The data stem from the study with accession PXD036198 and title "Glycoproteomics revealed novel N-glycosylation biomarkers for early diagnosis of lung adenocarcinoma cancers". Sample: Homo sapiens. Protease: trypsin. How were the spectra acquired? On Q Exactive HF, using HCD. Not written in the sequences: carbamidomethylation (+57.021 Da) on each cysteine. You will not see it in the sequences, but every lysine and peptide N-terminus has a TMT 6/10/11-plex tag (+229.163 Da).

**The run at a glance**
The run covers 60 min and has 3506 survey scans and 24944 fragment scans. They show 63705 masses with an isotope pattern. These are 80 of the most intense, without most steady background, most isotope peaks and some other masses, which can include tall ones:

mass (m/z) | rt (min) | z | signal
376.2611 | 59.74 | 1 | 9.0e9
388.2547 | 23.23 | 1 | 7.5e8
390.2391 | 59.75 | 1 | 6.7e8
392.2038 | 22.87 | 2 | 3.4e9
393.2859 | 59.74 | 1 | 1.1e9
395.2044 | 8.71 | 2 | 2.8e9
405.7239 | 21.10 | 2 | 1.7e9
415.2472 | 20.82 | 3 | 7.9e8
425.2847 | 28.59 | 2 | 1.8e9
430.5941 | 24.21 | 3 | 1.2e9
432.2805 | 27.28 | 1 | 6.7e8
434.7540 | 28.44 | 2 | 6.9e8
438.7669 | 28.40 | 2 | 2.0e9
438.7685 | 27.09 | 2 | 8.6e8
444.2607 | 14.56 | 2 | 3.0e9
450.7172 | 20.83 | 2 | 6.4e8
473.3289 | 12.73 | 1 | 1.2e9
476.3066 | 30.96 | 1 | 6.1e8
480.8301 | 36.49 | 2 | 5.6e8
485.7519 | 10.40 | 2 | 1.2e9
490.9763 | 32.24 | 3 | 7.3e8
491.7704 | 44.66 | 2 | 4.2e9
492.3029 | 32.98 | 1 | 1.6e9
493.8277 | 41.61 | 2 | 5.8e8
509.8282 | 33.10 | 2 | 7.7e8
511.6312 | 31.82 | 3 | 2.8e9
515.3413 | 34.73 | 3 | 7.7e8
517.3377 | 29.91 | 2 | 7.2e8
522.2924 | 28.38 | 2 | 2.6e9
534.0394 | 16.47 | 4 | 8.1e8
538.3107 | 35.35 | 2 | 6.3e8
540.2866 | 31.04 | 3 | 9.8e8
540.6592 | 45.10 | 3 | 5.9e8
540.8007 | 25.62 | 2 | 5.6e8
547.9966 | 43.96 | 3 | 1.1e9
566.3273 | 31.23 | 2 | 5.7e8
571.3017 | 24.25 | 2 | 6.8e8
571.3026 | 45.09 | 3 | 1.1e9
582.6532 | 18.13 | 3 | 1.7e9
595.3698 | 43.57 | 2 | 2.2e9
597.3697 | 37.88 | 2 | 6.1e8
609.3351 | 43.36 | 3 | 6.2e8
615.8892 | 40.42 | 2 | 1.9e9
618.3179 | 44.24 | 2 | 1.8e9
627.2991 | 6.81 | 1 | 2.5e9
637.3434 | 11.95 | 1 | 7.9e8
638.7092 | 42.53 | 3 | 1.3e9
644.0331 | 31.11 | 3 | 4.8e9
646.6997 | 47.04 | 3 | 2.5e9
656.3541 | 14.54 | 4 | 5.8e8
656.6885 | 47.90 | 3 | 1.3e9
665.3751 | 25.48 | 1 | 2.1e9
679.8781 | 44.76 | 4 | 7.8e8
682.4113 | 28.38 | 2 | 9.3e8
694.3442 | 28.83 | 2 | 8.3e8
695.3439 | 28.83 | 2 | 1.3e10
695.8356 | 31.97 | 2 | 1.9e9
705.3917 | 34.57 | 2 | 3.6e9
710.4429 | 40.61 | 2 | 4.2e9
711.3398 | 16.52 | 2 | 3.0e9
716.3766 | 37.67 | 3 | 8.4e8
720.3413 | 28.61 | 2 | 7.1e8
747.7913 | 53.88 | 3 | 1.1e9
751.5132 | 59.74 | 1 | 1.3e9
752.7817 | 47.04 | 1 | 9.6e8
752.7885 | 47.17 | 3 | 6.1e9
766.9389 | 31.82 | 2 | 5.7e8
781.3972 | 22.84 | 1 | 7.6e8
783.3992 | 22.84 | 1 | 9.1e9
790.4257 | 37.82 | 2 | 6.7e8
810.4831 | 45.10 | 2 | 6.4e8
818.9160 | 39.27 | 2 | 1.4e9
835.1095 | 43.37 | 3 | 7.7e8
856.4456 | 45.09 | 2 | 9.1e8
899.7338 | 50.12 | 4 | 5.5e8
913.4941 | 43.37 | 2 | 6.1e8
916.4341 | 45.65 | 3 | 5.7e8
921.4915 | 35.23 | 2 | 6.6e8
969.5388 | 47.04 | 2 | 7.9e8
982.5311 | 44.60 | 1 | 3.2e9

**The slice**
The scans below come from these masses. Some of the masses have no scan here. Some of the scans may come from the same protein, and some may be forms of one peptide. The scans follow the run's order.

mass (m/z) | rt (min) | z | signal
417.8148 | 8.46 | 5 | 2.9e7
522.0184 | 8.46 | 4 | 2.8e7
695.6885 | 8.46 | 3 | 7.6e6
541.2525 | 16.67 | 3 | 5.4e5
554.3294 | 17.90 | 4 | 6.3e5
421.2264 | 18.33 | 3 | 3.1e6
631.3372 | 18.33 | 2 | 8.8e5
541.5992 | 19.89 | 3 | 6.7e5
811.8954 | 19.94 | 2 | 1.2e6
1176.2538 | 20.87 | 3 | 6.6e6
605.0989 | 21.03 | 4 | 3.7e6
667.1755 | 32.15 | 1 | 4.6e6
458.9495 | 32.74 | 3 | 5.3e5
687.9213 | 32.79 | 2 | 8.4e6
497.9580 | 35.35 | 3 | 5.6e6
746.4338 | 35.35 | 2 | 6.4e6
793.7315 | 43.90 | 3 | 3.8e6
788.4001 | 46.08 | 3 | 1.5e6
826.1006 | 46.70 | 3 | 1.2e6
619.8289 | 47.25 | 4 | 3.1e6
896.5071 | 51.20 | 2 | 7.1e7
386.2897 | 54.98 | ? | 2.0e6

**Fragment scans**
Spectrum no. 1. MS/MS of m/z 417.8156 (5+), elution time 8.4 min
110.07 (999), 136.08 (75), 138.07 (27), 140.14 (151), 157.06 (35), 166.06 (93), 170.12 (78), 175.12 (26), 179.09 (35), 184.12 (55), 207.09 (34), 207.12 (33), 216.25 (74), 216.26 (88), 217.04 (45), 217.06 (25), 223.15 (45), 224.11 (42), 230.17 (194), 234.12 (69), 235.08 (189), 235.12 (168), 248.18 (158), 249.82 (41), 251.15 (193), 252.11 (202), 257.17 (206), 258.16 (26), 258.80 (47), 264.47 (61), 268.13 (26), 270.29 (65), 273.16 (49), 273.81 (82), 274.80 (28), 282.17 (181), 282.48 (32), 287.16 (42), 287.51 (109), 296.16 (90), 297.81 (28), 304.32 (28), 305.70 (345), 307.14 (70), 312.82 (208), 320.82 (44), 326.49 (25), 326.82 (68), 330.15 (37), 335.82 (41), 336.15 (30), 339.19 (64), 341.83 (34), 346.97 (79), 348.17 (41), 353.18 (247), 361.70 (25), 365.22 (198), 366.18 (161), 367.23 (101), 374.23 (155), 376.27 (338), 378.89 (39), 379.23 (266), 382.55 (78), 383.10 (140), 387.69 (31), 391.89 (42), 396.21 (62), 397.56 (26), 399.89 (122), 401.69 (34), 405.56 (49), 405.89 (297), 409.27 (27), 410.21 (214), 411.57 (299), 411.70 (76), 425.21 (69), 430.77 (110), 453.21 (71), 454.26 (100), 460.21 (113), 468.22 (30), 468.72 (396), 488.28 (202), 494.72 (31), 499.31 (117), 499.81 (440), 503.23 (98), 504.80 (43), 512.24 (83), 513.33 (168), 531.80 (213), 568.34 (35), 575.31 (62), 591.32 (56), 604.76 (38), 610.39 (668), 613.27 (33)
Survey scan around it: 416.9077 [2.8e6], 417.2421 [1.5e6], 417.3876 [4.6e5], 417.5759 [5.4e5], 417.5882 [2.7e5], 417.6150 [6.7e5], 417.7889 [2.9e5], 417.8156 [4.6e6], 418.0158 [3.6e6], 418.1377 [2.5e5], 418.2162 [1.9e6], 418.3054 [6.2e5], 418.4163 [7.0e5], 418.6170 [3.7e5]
Candidate: HSHNNN(+0.98)SSDLHPHK with an M+2 precursor [0.80]; else HSHNN(+0.98)NSSDLHPHK with an M+2 precursor [0.05]
From: Histidine-rich glycoprotein (HRG, P04196)
Interpreted peaks (top candidate):
m/z 376.27: y1
m/z 513.33: y2
m/z 257.17: y2²⁺
m/z 610.39: y3
m/z 305.70: y3²⁺
m/z 374.23: y4²⁺
m/z 249.82: y4³⁺
m/z 430.77: y5²⁺
m/z 287.51: y5³⁺
m/z 488.28: y6²⁺
m/z 531.80: y7²⁺
m/z 575.31: y8²⁺
m/z 367.23: b1
m/z 184.12: b1²⁺
m/z 454.26: b2
m/z 591.32: b3
m/z 296.16: b3²⁺
m/z 353.18: b4²⁺
m/z 410.21: b5²⁺
m/z 273.81: b5³⁺
m/z 287.16: b3-H2O²⁺
m/z 401.69: b5-NH3²⁺
m/z 207.12: internal-HP-CO
m/z 223.15: internal-LH-CO
m/z 224.11: internal-HN-CO
m/z 235.12: internal-HP
m/z 251.15: internal-LH
m/z 252.11: internal-HN
m/z 366.18: internal-DLH
m/z 453.21: internal-SDLH
m/z 110.07: Imm-H
m/z 230.17: intact tag

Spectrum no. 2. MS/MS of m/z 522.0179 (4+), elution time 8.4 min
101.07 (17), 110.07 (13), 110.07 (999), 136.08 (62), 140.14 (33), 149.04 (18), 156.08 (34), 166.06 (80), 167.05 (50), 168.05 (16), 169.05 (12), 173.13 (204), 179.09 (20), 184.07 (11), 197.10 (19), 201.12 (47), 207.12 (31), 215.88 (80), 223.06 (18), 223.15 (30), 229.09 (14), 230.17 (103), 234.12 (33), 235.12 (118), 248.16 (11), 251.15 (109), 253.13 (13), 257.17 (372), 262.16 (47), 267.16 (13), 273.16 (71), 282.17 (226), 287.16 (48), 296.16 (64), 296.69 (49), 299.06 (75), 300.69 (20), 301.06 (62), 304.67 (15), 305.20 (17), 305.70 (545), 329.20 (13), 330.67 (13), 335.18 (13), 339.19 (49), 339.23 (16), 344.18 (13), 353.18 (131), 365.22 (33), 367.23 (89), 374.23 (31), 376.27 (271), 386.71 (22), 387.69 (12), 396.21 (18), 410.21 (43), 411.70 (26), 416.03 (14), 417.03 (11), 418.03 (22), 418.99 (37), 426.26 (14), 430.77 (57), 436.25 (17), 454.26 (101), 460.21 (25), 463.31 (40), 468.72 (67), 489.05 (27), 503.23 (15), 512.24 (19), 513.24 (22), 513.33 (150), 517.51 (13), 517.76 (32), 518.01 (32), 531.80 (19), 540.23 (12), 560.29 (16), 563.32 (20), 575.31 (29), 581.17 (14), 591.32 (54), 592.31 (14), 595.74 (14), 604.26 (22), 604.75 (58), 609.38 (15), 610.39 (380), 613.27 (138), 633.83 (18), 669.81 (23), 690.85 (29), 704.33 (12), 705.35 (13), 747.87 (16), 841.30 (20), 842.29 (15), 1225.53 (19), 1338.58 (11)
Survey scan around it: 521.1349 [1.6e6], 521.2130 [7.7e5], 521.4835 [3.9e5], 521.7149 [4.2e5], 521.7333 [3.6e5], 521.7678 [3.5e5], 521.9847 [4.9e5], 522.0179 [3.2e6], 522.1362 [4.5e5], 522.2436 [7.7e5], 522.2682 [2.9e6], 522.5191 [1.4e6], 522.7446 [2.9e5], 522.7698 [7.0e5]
Candidate: HSHNNN(+0.98)SSDLHPHK with an M+2 precursor [0.80]; else HSHNNNSSDLHPHK with an M+3 precursor [0.05]
From: Histidine-rich glycoprotein (HRG, P04196)
Interpreted peaks (top candidate):
m/z 376.27: y1
m/z 513.33: y2
m/z 257.17: y2²⁺
m/z 610.39: y3
m/z 305.70: y3²⁺
m/z 374.23: y4²⁺
m/z 430.77: y5²⁺
m/z 531.80: y7²⁺
m/z 575.31: y8²⁺
m/z 367.23: b1
m/z 454.26: b2
m/z 591.32: b3
m/z 296.16: b3²⁺
m/z 353.18: b4²⁺
m/z 410.21: b5²⁺
m/z 436.25: b2-H2O
m/z 287.16: b3-H2O²⁺
m/z 344.18: b4-H2O²⁺
m/z 339.23: a1
m/z 426.26: a2
m/z 563.32: a3
m/z 207.12: internal-HP-CO
m/z 223.15: internal-LH-CO
m/z 229.09: internal-NN
m/z 235.12: internal-HP
m/z 251.15: internal-LH
m/z 110.07: Imm-H
m/z 230.17: intact tag

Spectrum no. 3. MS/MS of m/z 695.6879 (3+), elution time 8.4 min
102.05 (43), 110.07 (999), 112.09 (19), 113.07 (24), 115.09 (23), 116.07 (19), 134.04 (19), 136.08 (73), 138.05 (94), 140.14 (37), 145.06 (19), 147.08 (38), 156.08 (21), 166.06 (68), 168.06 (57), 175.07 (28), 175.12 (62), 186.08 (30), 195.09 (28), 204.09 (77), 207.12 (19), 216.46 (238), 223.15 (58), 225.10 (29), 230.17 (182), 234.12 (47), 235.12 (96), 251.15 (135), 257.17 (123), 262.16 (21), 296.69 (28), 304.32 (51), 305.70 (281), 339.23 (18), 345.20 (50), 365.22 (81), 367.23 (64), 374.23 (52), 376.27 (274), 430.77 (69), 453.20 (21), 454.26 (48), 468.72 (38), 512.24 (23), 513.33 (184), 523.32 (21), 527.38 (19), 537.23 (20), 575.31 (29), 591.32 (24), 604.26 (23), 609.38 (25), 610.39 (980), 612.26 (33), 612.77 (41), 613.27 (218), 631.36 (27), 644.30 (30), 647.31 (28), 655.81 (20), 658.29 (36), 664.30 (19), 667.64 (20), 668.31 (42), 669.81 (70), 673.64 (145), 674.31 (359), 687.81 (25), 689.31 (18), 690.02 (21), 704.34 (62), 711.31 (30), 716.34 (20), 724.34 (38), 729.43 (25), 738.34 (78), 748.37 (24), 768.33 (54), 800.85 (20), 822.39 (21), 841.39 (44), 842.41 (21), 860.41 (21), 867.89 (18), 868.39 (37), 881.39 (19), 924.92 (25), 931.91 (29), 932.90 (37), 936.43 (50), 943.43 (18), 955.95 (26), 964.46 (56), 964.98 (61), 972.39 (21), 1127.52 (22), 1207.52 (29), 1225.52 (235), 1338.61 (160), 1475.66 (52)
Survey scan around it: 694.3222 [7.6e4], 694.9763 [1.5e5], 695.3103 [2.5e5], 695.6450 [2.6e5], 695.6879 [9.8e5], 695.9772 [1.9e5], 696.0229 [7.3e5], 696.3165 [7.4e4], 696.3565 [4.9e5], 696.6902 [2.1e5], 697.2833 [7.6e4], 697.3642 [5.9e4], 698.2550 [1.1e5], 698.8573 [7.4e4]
Candidate: HSHN(+0.98)NNSSDLHPHK with an M+2 precursor [0.40]; else HSHNNN(+0.98)SSDLHPHK with an M+2 precursor [0.30]; else HSHNN(+0.98)NSSDLHPHK with an M+2 precursor [0.20]
From: Histidine-rich glycoprotein (HRG, P04196)
Interpreted peaks (top candidate):
m/z 376.27: y1
m/z 513.33: y2
m/z 257.17: y2²⁺
m/z 610.39: y3
m/z 305.70: y3²⁺
m/z 374.23: y4²⁺
m/z 430.77: y5²⁺
m/z 575.31: y8²⁺
m/z 367.23: b1
m/z 454.26: b2
m/z 591.32: b3
m/z 612.26: b9²⁺
m/z 729.43: y4-H2O
m/z 339.23: a1
m/z 147.08: internal-SS-CO
m/z 175.07: internal-SS
m/z 207.12: internal-HP-CO
m/z 223.15: internal-LH-CO
m/z 225.10: internal-SH
m/z 235.12: internal-HP
m/z 251.15: internal-LH
m/z 110.07: Imm-H
m/z 230.17: intact tag
m/z 612.77: b9²⁺ M+1
m/z 613.27: b9²⁺ M+2

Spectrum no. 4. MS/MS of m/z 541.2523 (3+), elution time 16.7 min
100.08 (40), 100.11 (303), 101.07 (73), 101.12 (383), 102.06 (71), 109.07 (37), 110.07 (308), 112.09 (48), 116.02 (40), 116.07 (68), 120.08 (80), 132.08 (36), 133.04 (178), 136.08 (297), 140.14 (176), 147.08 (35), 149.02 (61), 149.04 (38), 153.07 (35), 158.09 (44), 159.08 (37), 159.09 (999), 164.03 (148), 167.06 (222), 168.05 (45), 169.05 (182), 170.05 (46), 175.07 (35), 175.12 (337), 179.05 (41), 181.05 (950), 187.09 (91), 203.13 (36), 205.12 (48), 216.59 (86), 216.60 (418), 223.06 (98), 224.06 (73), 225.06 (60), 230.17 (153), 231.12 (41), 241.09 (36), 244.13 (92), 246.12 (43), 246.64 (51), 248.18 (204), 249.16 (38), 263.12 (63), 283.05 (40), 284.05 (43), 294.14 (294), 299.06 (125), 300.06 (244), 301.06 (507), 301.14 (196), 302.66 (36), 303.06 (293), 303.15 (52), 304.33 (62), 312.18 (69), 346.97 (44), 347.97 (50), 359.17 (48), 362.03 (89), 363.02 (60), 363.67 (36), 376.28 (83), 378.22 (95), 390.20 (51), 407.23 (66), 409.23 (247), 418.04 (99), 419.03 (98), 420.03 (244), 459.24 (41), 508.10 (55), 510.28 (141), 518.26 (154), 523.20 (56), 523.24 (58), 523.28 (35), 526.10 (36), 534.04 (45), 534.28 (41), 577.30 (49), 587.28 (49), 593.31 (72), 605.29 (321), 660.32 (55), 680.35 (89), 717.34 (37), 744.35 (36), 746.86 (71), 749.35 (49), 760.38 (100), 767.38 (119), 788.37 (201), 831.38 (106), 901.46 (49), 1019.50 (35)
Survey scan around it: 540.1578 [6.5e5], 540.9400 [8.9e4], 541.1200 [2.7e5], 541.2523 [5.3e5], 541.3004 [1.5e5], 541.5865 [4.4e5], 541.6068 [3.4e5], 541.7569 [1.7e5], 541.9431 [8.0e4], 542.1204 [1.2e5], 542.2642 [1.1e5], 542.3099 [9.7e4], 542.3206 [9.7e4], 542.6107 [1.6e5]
Candidate: CQSWSSM(+15.99)TPHR [0.99]
From: Plasminogen (PLG, P00747) (or a close relative)
Interpreted peaks:
m/z 175.12: y1
m/z 312.18: y2
m/z 409.23: y3
m/z 205.12: y3²⁺
m/z 510.28: y4
m/z 744.35: y6
m/z 831.38: y7
m/z 390.20: b1
m/z 518.26: b2
m/z 605.29: b3
m/z 158.09: y1-NH3
m/z 246.64: y4-H2O²⁺
m/z 593.31: y5-CH4SO
m/z 680.35: y6-CH4SO
m/z 363.67: y6-H2O²⁺
m/z 767.38: y7-CH4SO
m/z 587.28: b3-H2O
m/z 577.30: a3
m/z 101.07: Imm-Q
m/z 110.07: Imm-H
m/z 112.09: Imm-R-NH3
m/z 133.04: Imm-C(cam)
m/z 159.09: Imm-W
m/z 230.17: intact tag

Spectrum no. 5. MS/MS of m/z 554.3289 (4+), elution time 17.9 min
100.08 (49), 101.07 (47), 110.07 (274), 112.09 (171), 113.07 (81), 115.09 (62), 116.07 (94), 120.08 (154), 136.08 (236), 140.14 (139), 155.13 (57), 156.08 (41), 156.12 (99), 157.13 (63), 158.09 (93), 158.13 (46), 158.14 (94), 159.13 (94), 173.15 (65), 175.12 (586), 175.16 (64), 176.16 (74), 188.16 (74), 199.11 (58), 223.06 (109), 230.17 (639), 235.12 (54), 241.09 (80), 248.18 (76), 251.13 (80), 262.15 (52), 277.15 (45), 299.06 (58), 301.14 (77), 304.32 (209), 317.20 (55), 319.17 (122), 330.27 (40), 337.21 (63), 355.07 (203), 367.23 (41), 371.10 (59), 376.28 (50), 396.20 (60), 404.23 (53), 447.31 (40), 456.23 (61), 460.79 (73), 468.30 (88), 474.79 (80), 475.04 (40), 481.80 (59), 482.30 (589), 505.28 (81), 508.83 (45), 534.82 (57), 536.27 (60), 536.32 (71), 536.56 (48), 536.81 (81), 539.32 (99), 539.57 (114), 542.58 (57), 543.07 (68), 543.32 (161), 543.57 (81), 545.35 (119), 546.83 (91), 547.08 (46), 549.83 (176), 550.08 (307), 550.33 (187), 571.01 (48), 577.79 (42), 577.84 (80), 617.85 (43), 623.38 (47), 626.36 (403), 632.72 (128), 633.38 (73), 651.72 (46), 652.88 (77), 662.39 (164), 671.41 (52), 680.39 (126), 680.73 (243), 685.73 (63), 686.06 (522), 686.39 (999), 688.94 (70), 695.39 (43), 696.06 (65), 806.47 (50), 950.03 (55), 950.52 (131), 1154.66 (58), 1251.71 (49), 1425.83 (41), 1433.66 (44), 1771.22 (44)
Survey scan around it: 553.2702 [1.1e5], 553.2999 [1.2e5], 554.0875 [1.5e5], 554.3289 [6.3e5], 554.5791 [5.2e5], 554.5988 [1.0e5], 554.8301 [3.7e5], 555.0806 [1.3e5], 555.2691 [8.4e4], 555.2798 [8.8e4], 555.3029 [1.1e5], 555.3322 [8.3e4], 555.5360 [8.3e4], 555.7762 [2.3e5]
Candidate: SSTTKPPFKPHGSR [0.99]
From: Histidine-rich glycoprotein (HRG, P04196)
Interpreted peaks:
m/z 175.12: y1
m/z 262.15: y2
m/z 319.17: y3
m/z 456.23: y4
m/z 277.15: y5²⁺
m/z 1154.66: y8
m/z 577.84: y8²⁺
m/z 1251.71: y9
m/z 626.36: y9²⁺
m/z 317.20: b1
m/z 404.23: b2
m/z 505.28: b3
m/z 482.30: b5²⁺
m/z 652.88: b8²⁺
m/z 632.72: b11³⁺
m/z 651.72: b12³⁺
m/z 680.73: b13³⁺
m/z 158.09: y1-NH3
m/z 617.85: y9-NH3²⁺
m/z 549.83: prec-H2O⁴⁺
m/z 550.08: prec-NH3⁴⁺
m/z 110.07: Imm-H
m/z 112.09: Imm-R-NH3
m/z 120.08: Imm-F
m/z 230.17: intact tag
m/z 550.33: prec-NH3⁴⁺ M+1

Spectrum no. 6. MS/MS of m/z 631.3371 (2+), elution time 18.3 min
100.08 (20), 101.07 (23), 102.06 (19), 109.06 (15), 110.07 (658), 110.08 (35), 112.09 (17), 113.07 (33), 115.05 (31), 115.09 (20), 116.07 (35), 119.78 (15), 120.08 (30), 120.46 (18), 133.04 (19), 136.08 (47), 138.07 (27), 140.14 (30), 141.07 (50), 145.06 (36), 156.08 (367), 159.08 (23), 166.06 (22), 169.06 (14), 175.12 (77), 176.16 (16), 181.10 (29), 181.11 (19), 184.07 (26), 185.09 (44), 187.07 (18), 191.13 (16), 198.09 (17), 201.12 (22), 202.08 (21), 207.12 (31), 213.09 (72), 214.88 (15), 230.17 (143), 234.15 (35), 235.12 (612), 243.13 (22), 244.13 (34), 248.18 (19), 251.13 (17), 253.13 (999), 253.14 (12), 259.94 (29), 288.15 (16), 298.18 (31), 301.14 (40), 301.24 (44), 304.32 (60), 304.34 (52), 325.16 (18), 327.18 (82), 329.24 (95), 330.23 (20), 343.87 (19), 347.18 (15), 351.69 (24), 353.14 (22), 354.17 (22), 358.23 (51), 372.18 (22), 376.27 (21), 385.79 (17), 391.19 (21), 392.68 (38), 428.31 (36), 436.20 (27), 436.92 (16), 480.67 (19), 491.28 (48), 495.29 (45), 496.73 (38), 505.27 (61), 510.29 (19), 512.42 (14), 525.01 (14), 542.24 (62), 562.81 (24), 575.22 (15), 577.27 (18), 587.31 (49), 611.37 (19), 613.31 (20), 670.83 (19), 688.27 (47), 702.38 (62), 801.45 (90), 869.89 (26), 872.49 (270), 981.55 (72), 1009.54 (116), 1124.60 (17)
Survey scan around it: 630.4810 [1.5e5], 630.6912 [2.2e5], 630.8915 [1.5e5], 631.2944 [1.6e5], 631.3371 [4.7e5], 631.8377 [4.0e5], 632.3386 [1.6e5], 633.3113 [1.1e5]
Candidate: VVGGCVAHPH [0.99]
From: Plasminogen (PLG, P00747)
Interpreted peaks:
m/z 156.08: y1
m/z 253.13: y2
m/z 329.24: b1
m/z 428.31: b2
m/z 702.38: b5
m/z 801.45: b6
m/z 872.49: b7
m/z 1009.54: b8
m/z 505.27: b8²⁺
m/z 138.07: y1-H2O
m/z 235.12: y2-H2O
m/z 372.18: y3-H2O
m/z 301.24: a1
m/z 981.55: a8
m/z 115.05: internal-GG
m/z 110.07: Imm-H
m/z 133.04: Imm-C(cam)
m/z 230.17: intact tag

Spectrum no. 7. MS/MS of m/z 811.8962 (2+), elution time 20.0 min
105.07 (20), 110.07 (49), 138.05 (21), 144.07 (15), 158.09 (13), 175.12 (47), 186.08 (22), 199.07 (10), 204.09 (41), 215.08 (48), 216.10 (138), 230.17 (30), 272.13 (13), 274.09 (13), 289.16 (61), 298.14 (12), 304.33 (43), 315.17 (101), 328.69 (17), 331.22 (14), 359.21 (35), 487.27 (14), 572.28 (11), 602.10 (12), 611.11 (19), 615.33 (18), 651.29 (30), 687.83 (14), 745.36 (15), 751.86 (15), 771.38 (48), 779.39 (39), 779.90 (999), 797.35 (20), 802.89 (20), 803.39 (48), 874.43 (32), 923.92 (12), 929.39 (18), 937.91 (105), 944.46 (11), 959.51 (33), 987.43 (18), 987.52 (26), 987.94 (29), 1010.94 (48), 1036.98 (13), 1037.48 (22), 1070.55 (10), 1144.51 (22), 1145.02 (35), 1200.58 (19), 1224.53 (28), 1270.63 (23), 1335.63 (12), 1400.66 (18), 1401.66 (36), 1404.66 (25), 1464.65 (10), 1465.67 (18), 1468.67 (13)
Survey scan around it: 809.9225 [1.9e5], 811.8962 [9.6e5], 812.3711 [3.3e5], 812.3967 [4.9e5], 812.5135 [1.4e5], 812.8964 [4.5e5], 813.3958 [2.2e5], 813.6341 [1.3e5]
Candidate: EQQCVIM(+15.99)AENR [0.90]
From: Plasminogen (PLG, P00747) (or a close relative)
Interpreted peaks:
m/z 175.12: y1
m/z 289.16: y2
m/z 359.21: b1
m/z 487.27: b2
m/z 615.33: b3
m/z 874.43: b5
m/z 987.52: b6
m/z 158.09: y1-NH3
m/z 272.13: y2-NH3
m/z 572.28: y5-CH4SO
m/z 944.46: y8-CH4SO
m/z 1200.58: y10-CH4SO
m/z 1070.55: b7-CH4SO
m/z 1270.63: b9-CH4SO
m/z 331.22: a1
m/z 959.51: a6
m/z 779.90: prec-CH4SO²⁺
m/z 802.89: prec-H2O²⁺
m/z 803.39: prec-NH3²⁺
m/z 230.17: intact tag

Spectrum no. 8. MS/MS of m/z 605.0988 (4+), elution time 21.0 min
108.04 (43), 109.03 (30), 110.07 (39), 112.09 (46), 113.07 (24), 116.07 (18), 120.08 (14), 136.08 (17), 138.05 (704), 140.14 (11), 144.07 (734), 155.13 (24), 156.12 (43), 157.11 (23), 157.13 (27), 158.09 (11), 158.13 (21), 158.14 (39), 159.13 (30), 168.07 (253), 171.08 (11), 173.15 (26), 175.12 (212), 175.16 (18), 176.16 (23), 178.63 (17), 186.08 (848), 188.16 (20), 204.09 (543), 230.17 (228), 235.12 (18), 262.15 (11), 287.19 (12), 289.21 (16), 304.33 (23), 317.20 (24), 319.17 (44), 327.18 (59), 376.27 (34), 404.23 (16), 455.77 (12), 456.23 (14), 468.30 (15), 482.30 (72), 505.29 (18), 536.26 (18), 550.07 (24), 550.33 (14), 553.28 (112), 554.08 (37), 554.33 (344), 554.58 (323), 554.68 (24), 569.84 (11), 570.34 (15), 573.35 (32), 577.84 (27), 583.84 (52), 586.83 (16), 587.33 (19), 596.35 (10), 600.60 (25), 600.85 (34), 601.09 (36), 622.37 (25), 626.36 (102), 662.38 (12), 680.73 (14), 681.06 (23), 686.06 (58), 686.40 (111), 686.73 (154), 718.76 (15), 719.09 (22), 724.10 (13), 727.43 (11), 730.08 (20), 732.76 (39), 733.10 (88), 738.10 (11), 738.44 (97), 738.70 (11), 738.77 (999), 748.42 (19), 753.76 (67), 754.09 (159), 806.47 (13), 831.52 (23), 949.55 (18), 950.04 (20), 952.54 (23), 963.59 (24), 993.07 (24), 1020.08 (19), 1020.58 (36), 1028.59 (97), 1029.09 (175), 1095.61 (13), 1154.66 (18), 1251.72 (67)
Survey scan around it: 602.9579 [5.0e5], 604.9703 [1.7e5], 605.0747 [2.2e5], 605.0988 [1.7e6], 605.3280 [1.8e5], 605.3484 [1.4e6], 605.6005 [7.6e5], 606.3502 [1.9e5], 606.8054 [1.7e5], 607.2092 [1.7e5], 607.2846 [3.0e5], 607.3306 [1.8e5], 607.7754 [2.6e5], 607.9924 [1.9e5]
Candidate: SSTTKPPFKPHGSR plus O-linked sugar of composition HexNAc1 (+203.079 Da), site not determined [0.90]
From: Histidine-rich glycoprotein (HRG, P04196)
Interpreted peaks:
m/z 175.12: y1
m/z 262.15: y2
m/z 319.17: y3
m/z 456.23: y4
m/z 553.28: y5
m/z 455.77: y6²⁺
m/z 1154.66: y8
m/z 577.84: y8²⁺
m/z 1251.72: y9
m/z 626.36: y9²⁺
m/z 949.55: y13²⁺
m/z 317.20: b1
m/z 404.23: b2
m/z 505.29: b3
m/z 963.59: b5
m/z 482.30: b5²⁺
m/z 831.52: b9²⁺
m/z 554.68: b9³⁺
m/z 680.73: b13³⁺
m/z 157.11: y1-H2O
m/z 158.09: y1-NH3
m/z 536.26: y5-NH3
m/z 570.34: b7-H2O²⁺
m/z 289.21: a1
m/z 138.05: oxonium HexNAc fragment
m/z 144.07: oxonium HexNAc fragment
m/z 168.07: oxonium HexNAc-2H2O
m/z 186.08: oxonium HexNAc-H2O
m/z 204.09: oxonium HexNAc
m/z 554.33: Y0⁴⁺
m/z 738.77: Y0³⁺
m/z 806.47: Y1³⁺
m/z 235.12: internal-PH
m/z 110.07: Imm-H
m/z 112.09: Imm-R-NH3
m/z 120.08: Imm-F
m/z 230.17: intact tag
m/z 554.58: Y0⁴⁺ M+1
m/z 681.06: b13³⁺ M+1

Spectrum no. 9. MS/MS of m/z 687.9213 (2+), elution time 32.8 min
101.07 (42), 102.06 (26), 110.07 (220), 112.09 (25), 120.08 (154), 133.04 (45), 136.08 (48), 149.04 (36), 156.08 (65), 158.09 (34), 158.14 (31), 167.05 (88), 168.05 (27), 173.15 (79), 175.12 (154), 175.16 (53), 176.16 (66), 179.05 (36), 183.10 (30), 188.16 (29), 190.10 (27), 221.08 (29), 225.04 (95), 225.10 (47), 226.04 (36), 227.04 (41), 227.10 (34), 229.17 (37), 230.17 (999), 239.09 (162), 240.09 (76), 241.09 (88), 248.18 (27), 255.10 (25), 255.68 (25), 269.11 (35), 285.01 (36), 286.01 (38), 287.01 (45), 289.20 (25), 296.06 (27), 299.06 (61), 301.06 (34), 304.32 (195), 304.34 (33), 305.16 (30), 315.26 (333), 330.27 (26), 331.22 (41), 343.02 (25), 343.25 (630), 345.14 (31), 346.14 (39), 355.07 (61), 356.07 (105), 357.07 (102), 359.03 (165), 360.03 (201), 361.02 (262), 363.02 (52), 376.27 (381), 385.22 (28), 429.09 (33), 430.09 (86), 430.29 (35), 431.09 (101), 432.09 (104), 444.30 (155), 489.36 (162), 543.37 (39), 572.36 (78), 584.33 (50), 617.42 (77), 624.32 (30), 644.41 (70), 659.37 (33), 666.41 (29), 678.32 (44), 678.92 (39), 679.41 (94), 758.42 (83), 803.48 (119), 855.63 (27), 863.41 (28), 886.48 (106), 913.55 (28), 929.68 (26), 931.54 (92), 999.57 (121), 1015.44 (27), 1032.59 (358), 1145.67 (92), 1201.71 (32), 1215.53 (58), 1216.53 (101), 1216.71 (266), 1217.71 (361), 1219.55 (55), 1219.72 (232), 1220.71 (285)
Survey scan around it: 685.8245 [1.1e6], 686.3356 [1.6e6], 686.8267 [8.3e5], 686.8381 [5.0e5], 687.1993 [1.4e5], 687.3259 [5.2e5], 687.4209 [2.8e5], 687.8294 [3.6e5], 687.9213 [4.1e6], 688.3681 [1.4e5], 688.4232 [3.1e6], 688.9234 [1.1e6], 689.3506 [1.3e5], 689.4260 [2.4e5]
Candidate: ITQDAQLK [0.90]
From: Corticosteroid-binding globulin (SERPINA6, P08185)
Interpreted peaks:
m/z 376.27: y1
m/z 489.36: y2
m/z 617.42: y3
m/z 803.48: y5
m/z 931.54: y6
m/z 1032.59: y7
m/z 343.25: b1
m/z 444.30: b2
m/z 572.36: b3
m/z 758.42: b5
m/z 886.48: b6
m/z 999.57: b7
m/z 315.26: a1
m/z 678.92: prec-H2O²⁺
m/z 679.41: prec-NH3²⁺
m/z 345.14: internal-TQD
m/z 101.07: Imm-Q
m/z 230.17: intact tag

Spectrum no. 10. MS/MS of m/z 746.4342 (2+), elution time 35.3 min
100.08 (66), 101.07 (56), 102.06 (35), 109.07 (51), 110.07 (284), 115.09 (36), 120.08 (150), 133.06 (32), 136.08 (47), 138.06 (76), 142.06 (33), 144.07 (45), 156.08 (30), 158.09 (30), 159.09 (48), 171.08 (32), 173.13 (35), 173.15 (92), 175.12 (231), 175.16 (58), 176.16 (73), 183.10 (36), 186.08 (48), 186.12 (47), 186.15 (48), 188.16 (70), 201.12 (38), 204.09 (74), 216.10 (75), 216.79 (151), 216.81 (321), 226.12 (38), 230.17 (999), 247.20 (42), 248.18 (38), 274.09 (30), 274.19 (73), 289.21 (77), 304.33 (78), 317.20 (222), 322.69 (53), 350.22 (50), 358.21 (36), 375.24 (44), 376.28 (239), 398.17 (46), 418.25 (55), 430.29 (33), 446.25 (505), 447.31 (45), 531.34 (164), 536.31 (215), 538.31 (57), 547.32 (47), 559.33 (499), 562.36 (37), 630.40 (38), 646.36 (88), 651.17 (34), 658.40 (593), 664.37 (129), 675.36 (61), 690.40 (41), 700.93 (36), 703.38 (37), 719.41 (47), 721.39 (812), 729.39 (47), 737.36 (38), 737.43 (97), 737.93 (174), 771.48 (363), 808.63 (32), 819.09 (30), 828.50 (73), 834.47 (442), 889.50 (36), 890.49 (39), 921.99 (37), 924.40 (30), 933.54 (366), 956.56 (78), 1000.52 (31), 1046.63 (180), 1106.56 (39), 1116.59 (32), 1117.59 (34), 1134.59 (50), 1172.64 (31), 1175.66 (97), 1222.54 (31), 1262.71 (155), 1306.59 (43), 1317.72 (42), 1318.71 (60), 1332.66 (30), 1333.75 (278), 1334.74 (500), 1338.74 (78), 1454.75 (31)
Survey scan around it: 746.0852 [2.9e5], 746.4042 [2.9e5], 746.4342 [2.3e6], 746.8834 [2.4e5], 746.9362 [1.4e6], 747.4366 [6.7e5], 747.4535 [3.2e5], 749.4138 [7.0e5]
Candidate: SEIVIGQCK [0.99]
From: Histidine-rich glycoprotein (HRG, P04196)
Interpreted peaks:
m/z 376.28: y1
m/z 536.31: y2
m/z 664.37: y3
m/z 721.39: y4
m/z 834.47: y5
m/z 933.54: y6
m/z 1046.63: y7
m/z 1175.66: y8
m/z 317.20: b1
m/z 446.25: b2
m/z 559.33: b3
m/z 658.40: b4
m/z 771.48: b5
m/z 828.50: b6
m/z 956.56: b7
m/z 1116.59: b8
m/z 646.36: y3-H2O
m/z 289.21: a1
m/z 418.25: a2
m/z 531.34: a3
m/z 630.40: a4
m/z 737.43: prec-H2O²⁺
m/z 101.07: Imm-Q
m/z 102.06: Imm-E
m/z 230.17: intact tag
m/z 1117.59: b8 M+1

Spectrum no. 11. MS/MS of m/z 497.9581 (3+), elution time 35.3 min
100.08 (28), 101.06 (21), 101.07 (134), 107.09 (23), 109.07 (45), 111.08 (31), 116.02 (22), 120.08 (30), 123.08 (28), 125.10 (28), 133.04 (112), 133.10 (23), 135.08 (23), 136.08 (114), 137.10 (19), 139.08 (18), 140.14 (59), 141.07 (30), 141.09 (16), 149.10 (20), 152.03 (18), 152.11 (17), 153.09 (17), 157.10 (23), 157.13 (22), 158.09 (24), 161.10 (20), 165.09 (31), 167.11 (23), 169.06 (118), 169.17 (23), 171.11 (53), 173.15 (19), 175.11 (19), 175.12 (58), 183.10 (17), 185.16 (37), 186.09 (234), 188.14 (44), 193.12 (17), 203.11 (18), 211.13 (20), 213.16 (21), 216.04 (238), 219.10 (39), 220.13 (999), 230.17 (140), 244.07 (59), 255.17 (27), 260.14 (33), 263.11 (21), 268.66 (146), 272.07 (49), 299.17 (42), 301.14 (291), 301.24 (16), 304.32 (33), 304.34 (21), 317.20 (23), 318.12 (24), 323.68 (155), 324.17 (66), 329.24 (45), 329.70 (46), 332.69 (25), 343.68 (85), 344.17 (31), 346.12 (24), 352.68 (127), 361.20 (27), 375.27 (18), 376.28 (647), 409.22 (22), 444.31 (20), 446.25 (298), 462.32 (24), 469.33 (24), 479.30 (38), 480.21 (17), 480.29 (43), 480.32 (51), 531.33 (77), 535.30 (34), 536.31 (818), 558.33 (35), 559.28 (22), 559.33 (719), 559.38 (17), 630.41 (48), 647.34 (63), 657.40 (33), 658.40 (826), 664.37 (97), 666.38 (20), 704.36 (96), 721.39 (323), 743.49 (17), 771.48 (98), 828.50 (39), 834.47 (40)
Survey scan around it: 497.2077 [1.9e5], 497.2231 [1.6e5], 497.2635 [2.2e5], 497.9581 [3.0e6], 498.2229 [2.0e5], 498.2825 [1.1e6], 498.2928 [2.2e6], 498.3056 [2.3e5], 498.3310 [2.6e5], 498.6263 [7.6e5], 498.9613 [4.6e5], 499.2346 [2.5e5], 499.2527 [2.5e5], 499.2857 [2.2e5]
The same neutral mass as scan 10, at another charge and at about the same time. Recurring here: scan 10's b4, b5, b6, y1, y2, y3, y4 and y5.
Candidate: SEIVIGQCK [0.99]
From: Histidine-rich glycoprotein (HRG, P04196)
Interpreted peaks:
m/z 376.28: y1
m/z 536.31: y2
m/z 268.66: y2²⁺
m/z 664.37: y3
m/z 332.69: y3²⁺
m/z 721.39: y4
m/z 361.20: y4²⁺
m/z 834.47: y5
m/z 317.20: b1
m/z 446.25: b2
m/z 559.33: b3
m/z 658.40: b4
m/z 771.48: b5
m/z 828.50: b6
m/z 260.14: y2-NH3²⁺
m/z 647.34: y3-NH3
m/z 324.17: y3-NH3²⁺
m/z 704.36: y4-NH3
m/z 352.68: y4-NH3²⁺
m/z 409.22: y5-NH3²⁺
m/z 531.33: a3
m/z 630.41: a4
m/z 743.49: a5
m/z 158.09: internal-GQ-CO
m/z 171.11: internal-IG
m/z 185.16: internal-IV-CO
m/z 186.09: internal-GQ
m/z 213.16: internal-IV
m/z 299.17: internal-IGQ
m/z 346.12: internal-GQC
m/z 101.07: Imm-Q
m/z 133.04: Imm-C(cam)
m/z 230.17: intact tag

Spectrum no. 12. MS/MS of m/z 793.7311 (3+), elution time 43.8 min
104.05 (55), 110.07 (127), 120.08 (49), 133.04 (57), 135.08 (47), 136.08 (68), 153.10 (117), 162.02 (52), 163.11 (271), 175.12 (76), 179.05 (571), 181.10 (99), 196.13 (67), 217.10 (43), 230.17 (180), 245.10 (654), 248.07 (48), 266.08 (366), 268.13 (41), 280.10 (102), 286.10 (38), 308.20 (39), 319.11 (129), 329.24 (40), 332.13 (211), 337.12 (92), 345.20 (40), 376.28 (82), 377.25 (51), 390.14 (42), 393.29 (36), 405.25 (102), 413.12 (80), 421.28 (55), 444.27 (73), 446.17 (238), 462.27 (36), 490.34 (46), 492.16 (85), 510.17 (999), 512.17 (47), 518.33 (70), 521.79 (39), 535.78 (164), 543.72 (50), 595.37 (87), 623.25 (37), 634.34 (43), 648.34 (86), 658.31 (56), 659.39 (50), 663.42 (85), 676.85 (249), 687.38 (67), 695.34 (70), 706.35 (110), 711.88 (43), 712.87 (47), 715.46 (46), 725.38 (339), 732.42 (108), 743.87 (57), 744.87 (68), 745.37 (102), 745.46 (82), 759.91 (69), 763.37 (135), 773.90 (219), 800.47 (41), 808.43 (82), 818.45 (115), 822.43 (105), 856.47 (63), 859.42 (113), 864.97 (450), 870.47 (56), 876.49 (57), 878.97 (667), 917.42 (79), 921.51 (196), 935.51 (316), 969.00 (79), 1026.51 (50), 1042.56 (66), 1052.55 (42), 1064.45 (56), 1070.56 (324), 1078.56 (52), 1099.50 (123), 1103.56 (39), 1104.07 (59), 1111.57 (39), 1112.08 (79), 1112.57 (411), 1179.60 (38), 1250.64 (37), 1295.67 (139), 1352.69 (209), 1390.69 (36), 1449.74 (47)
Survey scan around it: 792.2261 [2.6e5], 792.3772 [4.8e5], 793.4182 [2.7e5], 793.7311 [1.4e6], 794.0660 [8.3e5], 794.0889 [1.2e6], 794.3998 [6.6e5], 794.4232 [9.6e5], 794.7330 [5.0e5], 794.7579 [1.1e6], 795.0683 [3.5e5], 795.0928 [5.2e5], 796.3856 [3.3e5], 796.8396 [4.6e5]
Candidate: DHSHGPPLPQGPPPLLPM(+15.99)SC [0.98]
From: Histidine-rich glycoprotein (HRG, P04196)
Interpreted peaks:
m/z 179.05: y1
m/z 266.08: y2
m/z 413.12: y3
m/z 510.17: y4
m/z 623.25: y5
m/z 345.20: b1
m/z 706.35: b4
m/z 763.37: b5
m/z 1070.56: b8
m/z 535.78: b8²⁺
m/z 1295.67: b10
m/z 648.34: b10²⁺
m/z 1352.69: b11
m/z 676.85: b11²⁺
m/z 1449.74: b12
m/z 725.38: b12²⁺
m/z 773.90: b13²⁺
m/z 822.43: b14²⁺
m/z 878.97: b15²⁺
m/z 935.51: b16²⁺
m/z 248.07: y2-H2O
m/z 446.17: y4-CH4SO
m/z 492.16: y4-H2O
m/z 1052.55: b8-H2O
m/z 1042.56: a8
m/z 217.10: internal-PM(+15.99)-CO
m/z 245.10: internal-PM(+15.99)
m/z 308.20: internal-PPL
m/z 332.13: internal-PM(+15.99)S
m/z 405.25: internal-PPLP
m/z 421.28: internal-PPLL
m/z 518.33: internal-PPPLL
m/z 104.05: Imm-M
m/z 110.07: Imm-H
m/z 133.04: Imm-C(cam)
m/z 230.17: intact tag

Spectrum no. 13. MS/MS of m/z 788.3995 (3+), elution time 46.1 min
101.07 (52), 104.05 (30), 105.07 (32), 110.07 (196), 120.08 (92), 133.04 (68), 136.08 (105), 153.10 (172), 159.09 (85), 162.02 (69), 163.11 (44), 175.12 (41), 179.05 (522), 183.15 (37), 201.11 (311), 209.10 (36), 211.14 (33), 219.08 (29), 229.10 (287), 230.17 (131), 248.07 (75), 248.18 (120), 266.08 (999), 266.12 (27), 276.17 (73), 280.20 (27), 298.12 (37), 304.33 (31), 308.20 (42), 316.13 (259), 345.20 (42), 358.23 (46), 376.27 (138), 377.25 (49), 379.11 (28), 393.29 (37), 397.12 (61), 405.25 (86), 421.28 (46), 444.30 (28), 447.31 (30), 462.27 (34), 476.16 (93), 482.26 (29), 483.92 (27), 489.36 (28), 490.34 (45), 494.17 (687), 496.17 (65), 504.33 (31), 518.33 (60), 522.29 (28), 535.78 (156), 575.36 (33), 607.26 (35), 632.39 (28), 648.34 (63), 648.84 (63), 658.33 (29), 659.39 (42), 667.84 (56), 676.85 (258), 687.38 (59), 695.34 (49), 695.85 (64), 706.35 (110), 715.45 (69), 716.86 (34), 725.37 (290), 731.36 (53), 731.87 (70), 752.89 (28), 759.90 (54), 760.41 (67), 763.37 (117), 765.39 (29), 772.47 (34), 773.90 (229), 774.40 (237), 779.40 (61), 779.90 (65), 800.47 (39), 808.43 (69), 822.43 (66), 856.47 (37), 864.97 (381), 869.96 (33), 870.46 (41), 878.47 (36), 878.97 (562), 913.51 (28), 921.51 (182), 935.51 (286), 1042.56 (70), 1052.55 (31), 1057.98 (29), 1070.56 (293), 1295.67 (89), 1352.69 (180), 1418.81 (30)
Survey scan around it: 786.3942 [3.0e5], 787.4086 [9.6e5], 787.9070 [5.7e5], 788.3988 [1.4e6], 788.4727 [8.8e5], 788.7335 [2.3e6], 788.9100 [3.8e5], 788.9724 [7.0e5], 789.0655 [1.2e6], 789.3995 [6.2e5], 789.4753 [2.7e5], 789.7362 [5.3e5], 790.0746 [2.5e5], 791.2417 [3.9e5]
Compared with scan 12, this peptide measures about 15.99 Da lighter. Shared peaks include scan 12's b11²⁺, b12²⁺, b13²⁺, b14²⁺, b15²⁺, b16²⁺, y1 and y2. Shifted by that mass: that scan's y3 to 397.12, y4 to 494.17, y5 to 607.26.
Candidate: DHSHGPPLPQGPPPLLPMSC [0.99]
From: Histidine-rich glycoprotein (HRG, P04196)
Interpreted peaks:
m/z 179.05: y1
m/z 266.08: y2
m/z 397.12: y3
m/z 494.17: y4
m/z 607.26: y5
m/z 345.20: b1
m/z 482.26: b2
m/z 706.35: b4
m/z 763.37: b5
m/z 1070.56: b8
m/z 535.78: b8²⁺
m/z 1295.67: b10
m/z 648.34: b10²⁺
m/z 1352.69: b11
m/z 676.85: b11²⁺
m/z 725.37: b12²⁺
m/z 773.90: b13²⁺
m/z 822.43: b14²⁺
m/z 878.97: b15²⁺
m/z 935.51: b16²⁺
m/z 248.07: y2-H2O
m/z 379.11: y3-H2O
m/z 476.16: y4-H2O
m/z 1052.55: b8-H2O
m/z 667.84: b11-H2O²⁺
m/z 716.86: b12-NH3²⁺
m/z 765.39: b13-NH3²⁺
m/z 869.96: b15-H2O²⁺
m/z 870.46: b15-NH3²⁺
m/z 1042.56: a8
m/z 183.15: internal-PL-CO
m/z 201.11: internal-PM-CO
m/z 211.14: internal-PL
m/z 219.08: internal-MS
m/z 229.10: internal-PM
m/z 298.12: internal-PMS-H2O
m/z 308.20: internal-PPL
m/z 316.13: internal-PMS
m/z 405.25: internal-PPLP
m/z 421.28: internal-PPLL
m/z 518.33: internal-PPPLL
m/z 101.07: Imm-Q
m/z 104.05: Imm-M
m/z 110.07: Imm-H
m/z 133.04: Imm-C(cam)
m/z 230.17: intact tag
m/z 648.84: b10²⁺ M+1
m/z 774.40: b13²⁺ M+1

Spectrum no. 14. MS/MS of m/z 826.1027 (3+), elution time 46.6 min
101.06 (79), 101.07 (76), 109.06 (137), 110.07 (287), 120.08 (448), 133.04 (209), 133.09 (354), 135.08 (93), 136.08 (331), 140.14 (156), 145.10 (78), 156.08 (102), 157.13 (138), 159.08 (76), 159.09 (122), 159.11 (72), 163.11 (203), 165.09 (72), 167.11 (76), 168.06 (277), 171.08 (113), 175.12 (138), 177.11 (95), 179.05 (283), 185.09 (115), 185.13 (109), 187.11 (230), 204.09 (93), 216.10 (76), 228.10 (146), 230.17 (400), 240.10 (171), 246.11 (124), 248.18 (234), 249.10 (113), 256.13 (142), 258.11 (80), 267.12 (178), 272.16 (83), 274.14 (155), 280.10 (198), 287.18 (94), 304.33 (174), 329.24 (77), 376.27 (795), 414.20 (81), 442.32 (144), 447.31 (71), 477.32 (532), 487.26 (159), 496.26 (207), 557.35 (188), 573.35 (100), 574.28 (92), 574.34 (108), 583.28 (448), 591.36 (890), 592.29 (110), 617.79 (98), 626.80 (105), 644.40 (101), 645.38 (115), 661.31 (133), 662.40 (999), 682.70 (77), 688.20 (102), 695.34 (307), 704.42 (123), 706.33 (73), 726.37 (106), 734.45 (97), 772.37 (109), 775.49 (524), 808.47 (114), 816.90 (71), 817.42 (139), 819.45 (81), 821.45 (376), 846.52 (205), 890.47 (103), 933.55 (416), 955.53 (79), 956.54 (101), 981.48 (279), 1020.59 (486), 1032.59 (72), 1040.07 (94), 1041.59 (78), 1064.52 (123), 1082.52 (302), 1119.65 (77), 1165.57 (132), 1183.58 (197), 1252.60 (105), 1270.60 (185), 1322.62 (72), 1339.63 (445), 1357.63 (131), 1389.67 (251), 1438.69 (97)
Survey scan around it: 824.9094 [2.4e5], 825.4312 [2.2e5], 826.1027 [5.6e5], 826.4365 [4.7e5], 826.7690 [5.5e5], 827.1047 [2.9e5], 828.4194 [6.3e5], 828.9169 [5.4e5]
Candidate: VIDFN(+0.98)CTTSSVSSALANTK with an M+2 precursor [0.90]
From: Histidine-rich glycoprotein (HRG, P04196)
Interpreted peaks:
m/z 376.27: y1
m/z 477.32: y2
m/z 591.36: y3
m/z 662.40: y4
m/z 775.49: y5
m/z 846.52: y6
m/z 933.55: y7
m/z 1020.59: y8
m/z 1119.65: y9
m/z 329.24: b1
m/z 442.32: b2
m/z 557.35: b3
m/z 704.42: b4
m/z 819.45: b5
m/z 573.35: y3-H2O
m/z 574.34: y3-NH3
m/z 287.18: y3-H2O²⁺
m/z 644.40: y4-H2O
m/z 645.38: y4-NH3
m/z 1064.52: y18-H2O²⁺
m/z 228.10: internal-SSA-H2O
m/z 246.11: internal-SSA
m/z 256.13: internal-SSV-H2O
m/z 272.16: internal-SAL
m/z 274.14: internal-SSV
m/z 120.08: Imm-F
m/z 133.04: Imm-C(cam)
m/z 230.17: intact tag

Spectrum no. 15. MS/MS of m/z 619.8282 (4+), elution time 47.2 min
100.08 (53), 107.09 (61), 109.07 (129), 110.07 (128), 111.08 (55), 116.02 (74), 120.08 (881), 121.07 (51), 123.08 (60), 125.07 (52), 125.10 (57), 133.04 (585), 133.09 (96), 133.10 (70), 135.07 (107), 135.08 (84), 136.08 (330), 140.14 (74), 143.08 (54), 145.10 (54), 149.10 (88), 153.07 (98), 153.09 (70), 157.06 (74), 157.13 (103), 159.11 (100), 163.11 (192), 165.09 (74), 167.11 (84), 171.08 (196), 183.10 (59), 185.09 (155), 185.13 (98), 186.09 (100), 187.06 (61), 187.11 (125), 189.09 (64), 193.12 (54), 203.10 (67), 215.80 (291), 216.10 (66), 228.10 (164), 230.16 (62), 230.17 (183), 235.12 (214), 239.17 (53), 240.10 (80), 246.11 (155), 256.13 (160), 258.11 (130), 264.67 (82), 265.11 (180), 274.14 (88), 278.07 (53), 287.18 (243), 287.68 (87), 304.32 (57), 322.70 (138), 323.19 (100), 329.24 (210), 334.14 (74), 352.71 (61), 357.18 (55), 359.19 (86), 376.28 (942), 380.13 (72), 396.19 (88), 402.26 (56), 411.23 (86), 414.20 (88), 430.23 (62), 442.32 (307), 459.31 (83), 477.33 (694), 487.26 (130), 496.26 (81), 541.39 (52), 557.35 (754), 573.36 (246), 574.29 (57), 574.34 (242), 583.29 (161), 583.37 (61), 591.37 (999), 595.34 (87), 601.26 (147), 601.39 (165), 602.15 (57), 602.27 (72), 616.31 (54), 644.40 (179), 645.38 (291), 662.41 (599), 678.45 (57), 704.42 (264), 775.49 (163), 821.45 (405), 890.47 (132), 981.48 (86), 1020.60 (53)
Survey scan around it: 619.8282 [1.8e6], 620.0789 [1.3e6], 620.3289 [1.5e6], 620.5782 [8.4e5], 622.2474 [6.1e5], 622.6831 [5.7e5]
Candidate: VIDFN(+0.98)CTTSSVSSALANTK with an M+2 precursor [0.75]; else VIDFNCTTSSVSSALANTK with an M+3 precursor [0.15]
From: Histidine-rich glycoprotein (HRG, P04196)
Interpreted peaks (top candidate):
m/z 376.28: y1
m/z 477.33: y2
m/z 239.17: y2²⁺
m/z 591.37: y3
m/z 662.41: y4
m/z 775.49: y5
m/z 1020.60: y8
m/z 329.24: b1
m/z 442.32: b2
m/z 557.35: b3
m/z 704.42: b4
m/z 459.31: y2-H2O
m/z 230.16: y2-H2O²⁺
m/z 573.36: y3-H2O
m/z 574.34: y3-NH3
m/z 287.18: y3-H2O²⁺
m/z 287.68: y3-NH3²⁺
m/z 644.40: y4-H2O
m/z 645.38: y4-NH3
m/z 322.70: y4-H2O²⁺
m/z 323.19: y4-NH3²⁺
m/z 157.13: internal-AL-CO
m/z 159.11: internal-SV-CO
m/z 171.08: internal-TS-H2O
m/z 185.09: internal-TT-H2O
m/z 185.13: internal-AL
m/z 186.09: internal-AN
m/z 187.11: internal-SV
m/z 189.09: internal-TS
m/z 203.10: internal-TT
m/z 216.10: internal-NT
m/z 228.10: internal-SSA-H2O
m/z 246.11: internal-SSA
m/z 256.13: internal-SSV-H2O
m/z 274.14: internal-SSV
m/z 359.19: internal-SSAL
m/z 120.08: Imm-F
m/z 133.04: Imm-C(cam)
m/z 230.17: intact tag

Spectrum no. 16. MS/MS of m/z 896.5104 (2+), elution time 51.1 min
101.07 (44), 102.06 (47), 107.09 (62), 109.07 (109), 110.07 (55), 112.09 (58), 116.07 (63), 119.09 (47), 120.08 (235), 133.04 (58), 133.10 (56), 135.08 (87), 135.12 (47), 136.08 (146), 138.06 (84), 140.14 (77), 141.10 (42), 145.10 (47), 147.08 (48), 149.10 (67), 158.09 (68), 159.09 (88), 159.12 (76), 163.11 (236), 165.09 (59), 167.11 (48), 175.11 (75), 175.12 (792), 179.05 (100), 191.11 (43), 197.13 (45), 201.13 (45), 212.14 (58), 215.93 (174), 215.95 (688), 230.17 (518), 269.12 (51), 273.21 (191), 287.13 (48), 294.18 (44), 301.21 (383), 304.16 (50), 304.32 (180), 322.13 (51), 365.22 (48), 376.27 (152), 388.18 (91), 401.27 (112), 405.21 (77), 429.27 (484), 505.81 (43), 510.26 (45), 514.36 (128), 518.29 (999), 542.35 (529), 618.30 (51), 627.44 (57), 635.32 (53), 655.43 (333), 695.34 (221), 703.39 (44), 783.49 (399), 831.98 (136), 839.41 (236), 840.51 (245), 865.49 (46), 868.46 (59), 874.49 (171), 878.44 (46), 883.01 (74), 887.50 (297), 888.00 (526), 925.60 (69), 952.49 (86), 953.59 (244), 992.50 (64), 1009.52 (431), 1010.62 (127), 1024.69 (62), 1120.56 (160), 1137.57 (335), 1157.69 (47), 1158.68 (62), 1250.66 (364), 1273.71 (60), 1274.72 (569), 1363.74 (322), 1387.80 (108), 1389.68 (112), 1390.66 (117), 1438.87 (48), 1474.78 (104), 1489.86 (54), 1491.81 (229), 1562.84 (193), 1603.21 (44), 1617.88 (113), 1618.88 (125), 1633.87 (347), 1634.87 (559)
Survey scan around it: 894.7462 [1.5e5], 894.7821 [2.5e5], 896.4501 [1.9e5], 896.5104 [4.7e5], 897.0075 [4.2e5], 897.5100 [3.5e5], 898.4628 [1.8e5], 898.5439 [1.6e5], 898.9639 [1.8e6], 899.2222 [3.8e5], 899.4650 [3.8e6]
Candidate: AQLLQGLGFN(+0.98)LTER with an M+2 precursor [0.70]; else AQLLQGLGFNLTER with an M+3 precursor [0.20]
From: Corticosteroid-binding globulin (SERPINA6, P08185)
Interpreted peaks (top candidate):
m/z 175.12: y1
m/z 304.16: y2
m/z 405.21: y3
m/z 518.29: y4
m/z 301.21: b1
m/z 429.27: b2
m/z 542.35: b3
m/z 655.43: b4
m/z 783.49: b5
m/z 840.51: b6
m/z 953.59: b7
m/z 1010.62: b8
m/z 1157.69: b9
m/z 158.09: y1-NH3
m/z 287.13: y2-NH3
m/z 388.18: y3-NH3
m/z 273.21: a1
m/z 401.27: a2
m/z 514.36: a3
m/z 627.44: a4
m/z 925.60: a7
m/z 101.07: Imm-Q
m/z 102.06: Imm-E
m/z 112.09: Imm-R-NH3
m/z 120.08: Imm-F
m/z 230.17: intact tag

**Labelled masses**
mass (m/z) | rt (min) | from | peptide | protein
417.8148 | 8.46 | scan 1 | HSHNNN(+0.98)SSDLHPHK with an M+2 precursor (uncertain) | HRG
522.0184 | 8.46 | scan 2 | HSHNNN(+0.98)SSDLHPHK with an M+2 precursor (uncertain) | HRG
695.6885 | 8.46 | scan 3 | HSHN(+0.98)NNSSDLHPHK with an M+2 precursor (uncertain) | HRG
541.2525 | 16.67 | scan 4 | CQSWSSM(+15.99)TPHR | PLG (or a close relative)
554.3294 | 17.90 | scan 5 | SSTTKPPFKPHGSR | HRG
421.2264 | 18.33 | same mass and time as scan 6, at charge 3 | VVGGCVAHPH | PLG
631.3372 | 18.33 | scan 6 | VVGGCVAHPH | PLG
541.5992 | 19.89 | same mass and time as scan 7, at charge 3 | EQQCVIM(+15.99)AENR | PLG (or a close relative)
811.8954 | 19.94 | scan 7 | EQQCVIM(+15.99)AENR | PLG (or a close relative)
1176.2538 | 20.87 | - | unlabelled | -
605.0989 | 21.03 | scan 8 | SSTTKPPFKPHGSR + O-linked sugar of composition HexNAc1 (+203.079 Da) (site open) | HRG
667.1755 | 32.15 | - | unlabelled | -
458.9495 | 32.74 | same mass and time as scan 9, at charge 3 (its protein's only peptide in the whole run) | ITQDAQLK | SERPINA6 (rests on one peptide)
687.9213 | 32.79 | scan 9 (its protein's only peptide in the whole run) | ITQDAQLK | SERPINA6 (rests on one peptide)
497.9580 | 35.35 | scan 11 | SEIVIGQCK | HRG
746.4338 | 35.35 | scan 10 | SEIVIGQCK | HRG
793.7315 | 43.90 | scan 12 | DHSHGPPLPQGPPPLLPM(+15.99)SC | HRG
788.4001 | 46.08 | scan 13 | DHSHGPPLPQGPPPLLPMSC | HRG
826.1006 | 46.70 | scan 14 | VIDFN(+0.98)CTTSSVSSALANTK with an M+2 precursor | HRG
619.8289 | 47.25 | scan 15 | VIDFN(+0.98)CTTSSVSSALANTK with an M+2 precursor (uncertain) | HRG
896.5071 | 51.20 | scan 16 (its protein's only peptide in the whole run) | AQLLQGLGFN(+0.98)LTER with an M+2 precursor (uncertain) | SERPINA6 (rests on one peptide)
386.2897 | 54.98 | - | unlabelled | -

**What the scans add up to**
- Scans 1, 2, 3, 5, 8, 10, 11, 12, 13, 14 and 15: 5 peptides of Histidine-rich glycoprotein (HRG, P04196). These scans cover residues 98-106, 121-139, 271-284, 305-324 and 340-353 of its 525 residues.
- Scans 4, 6 and 7: 3 peptides of Plasminogen (PLG, P00747). These scans cover residues 70-80, 398-408 and 581-590 of its 810 residues. 2 of the peptides could also come from a close relative.
- Scans 9 and 16: 2 peptides of Corticosteroid-binding globulin (SERPINA6, P08185). These scans cover residues 87-100 and 334-341 of its 405 residues.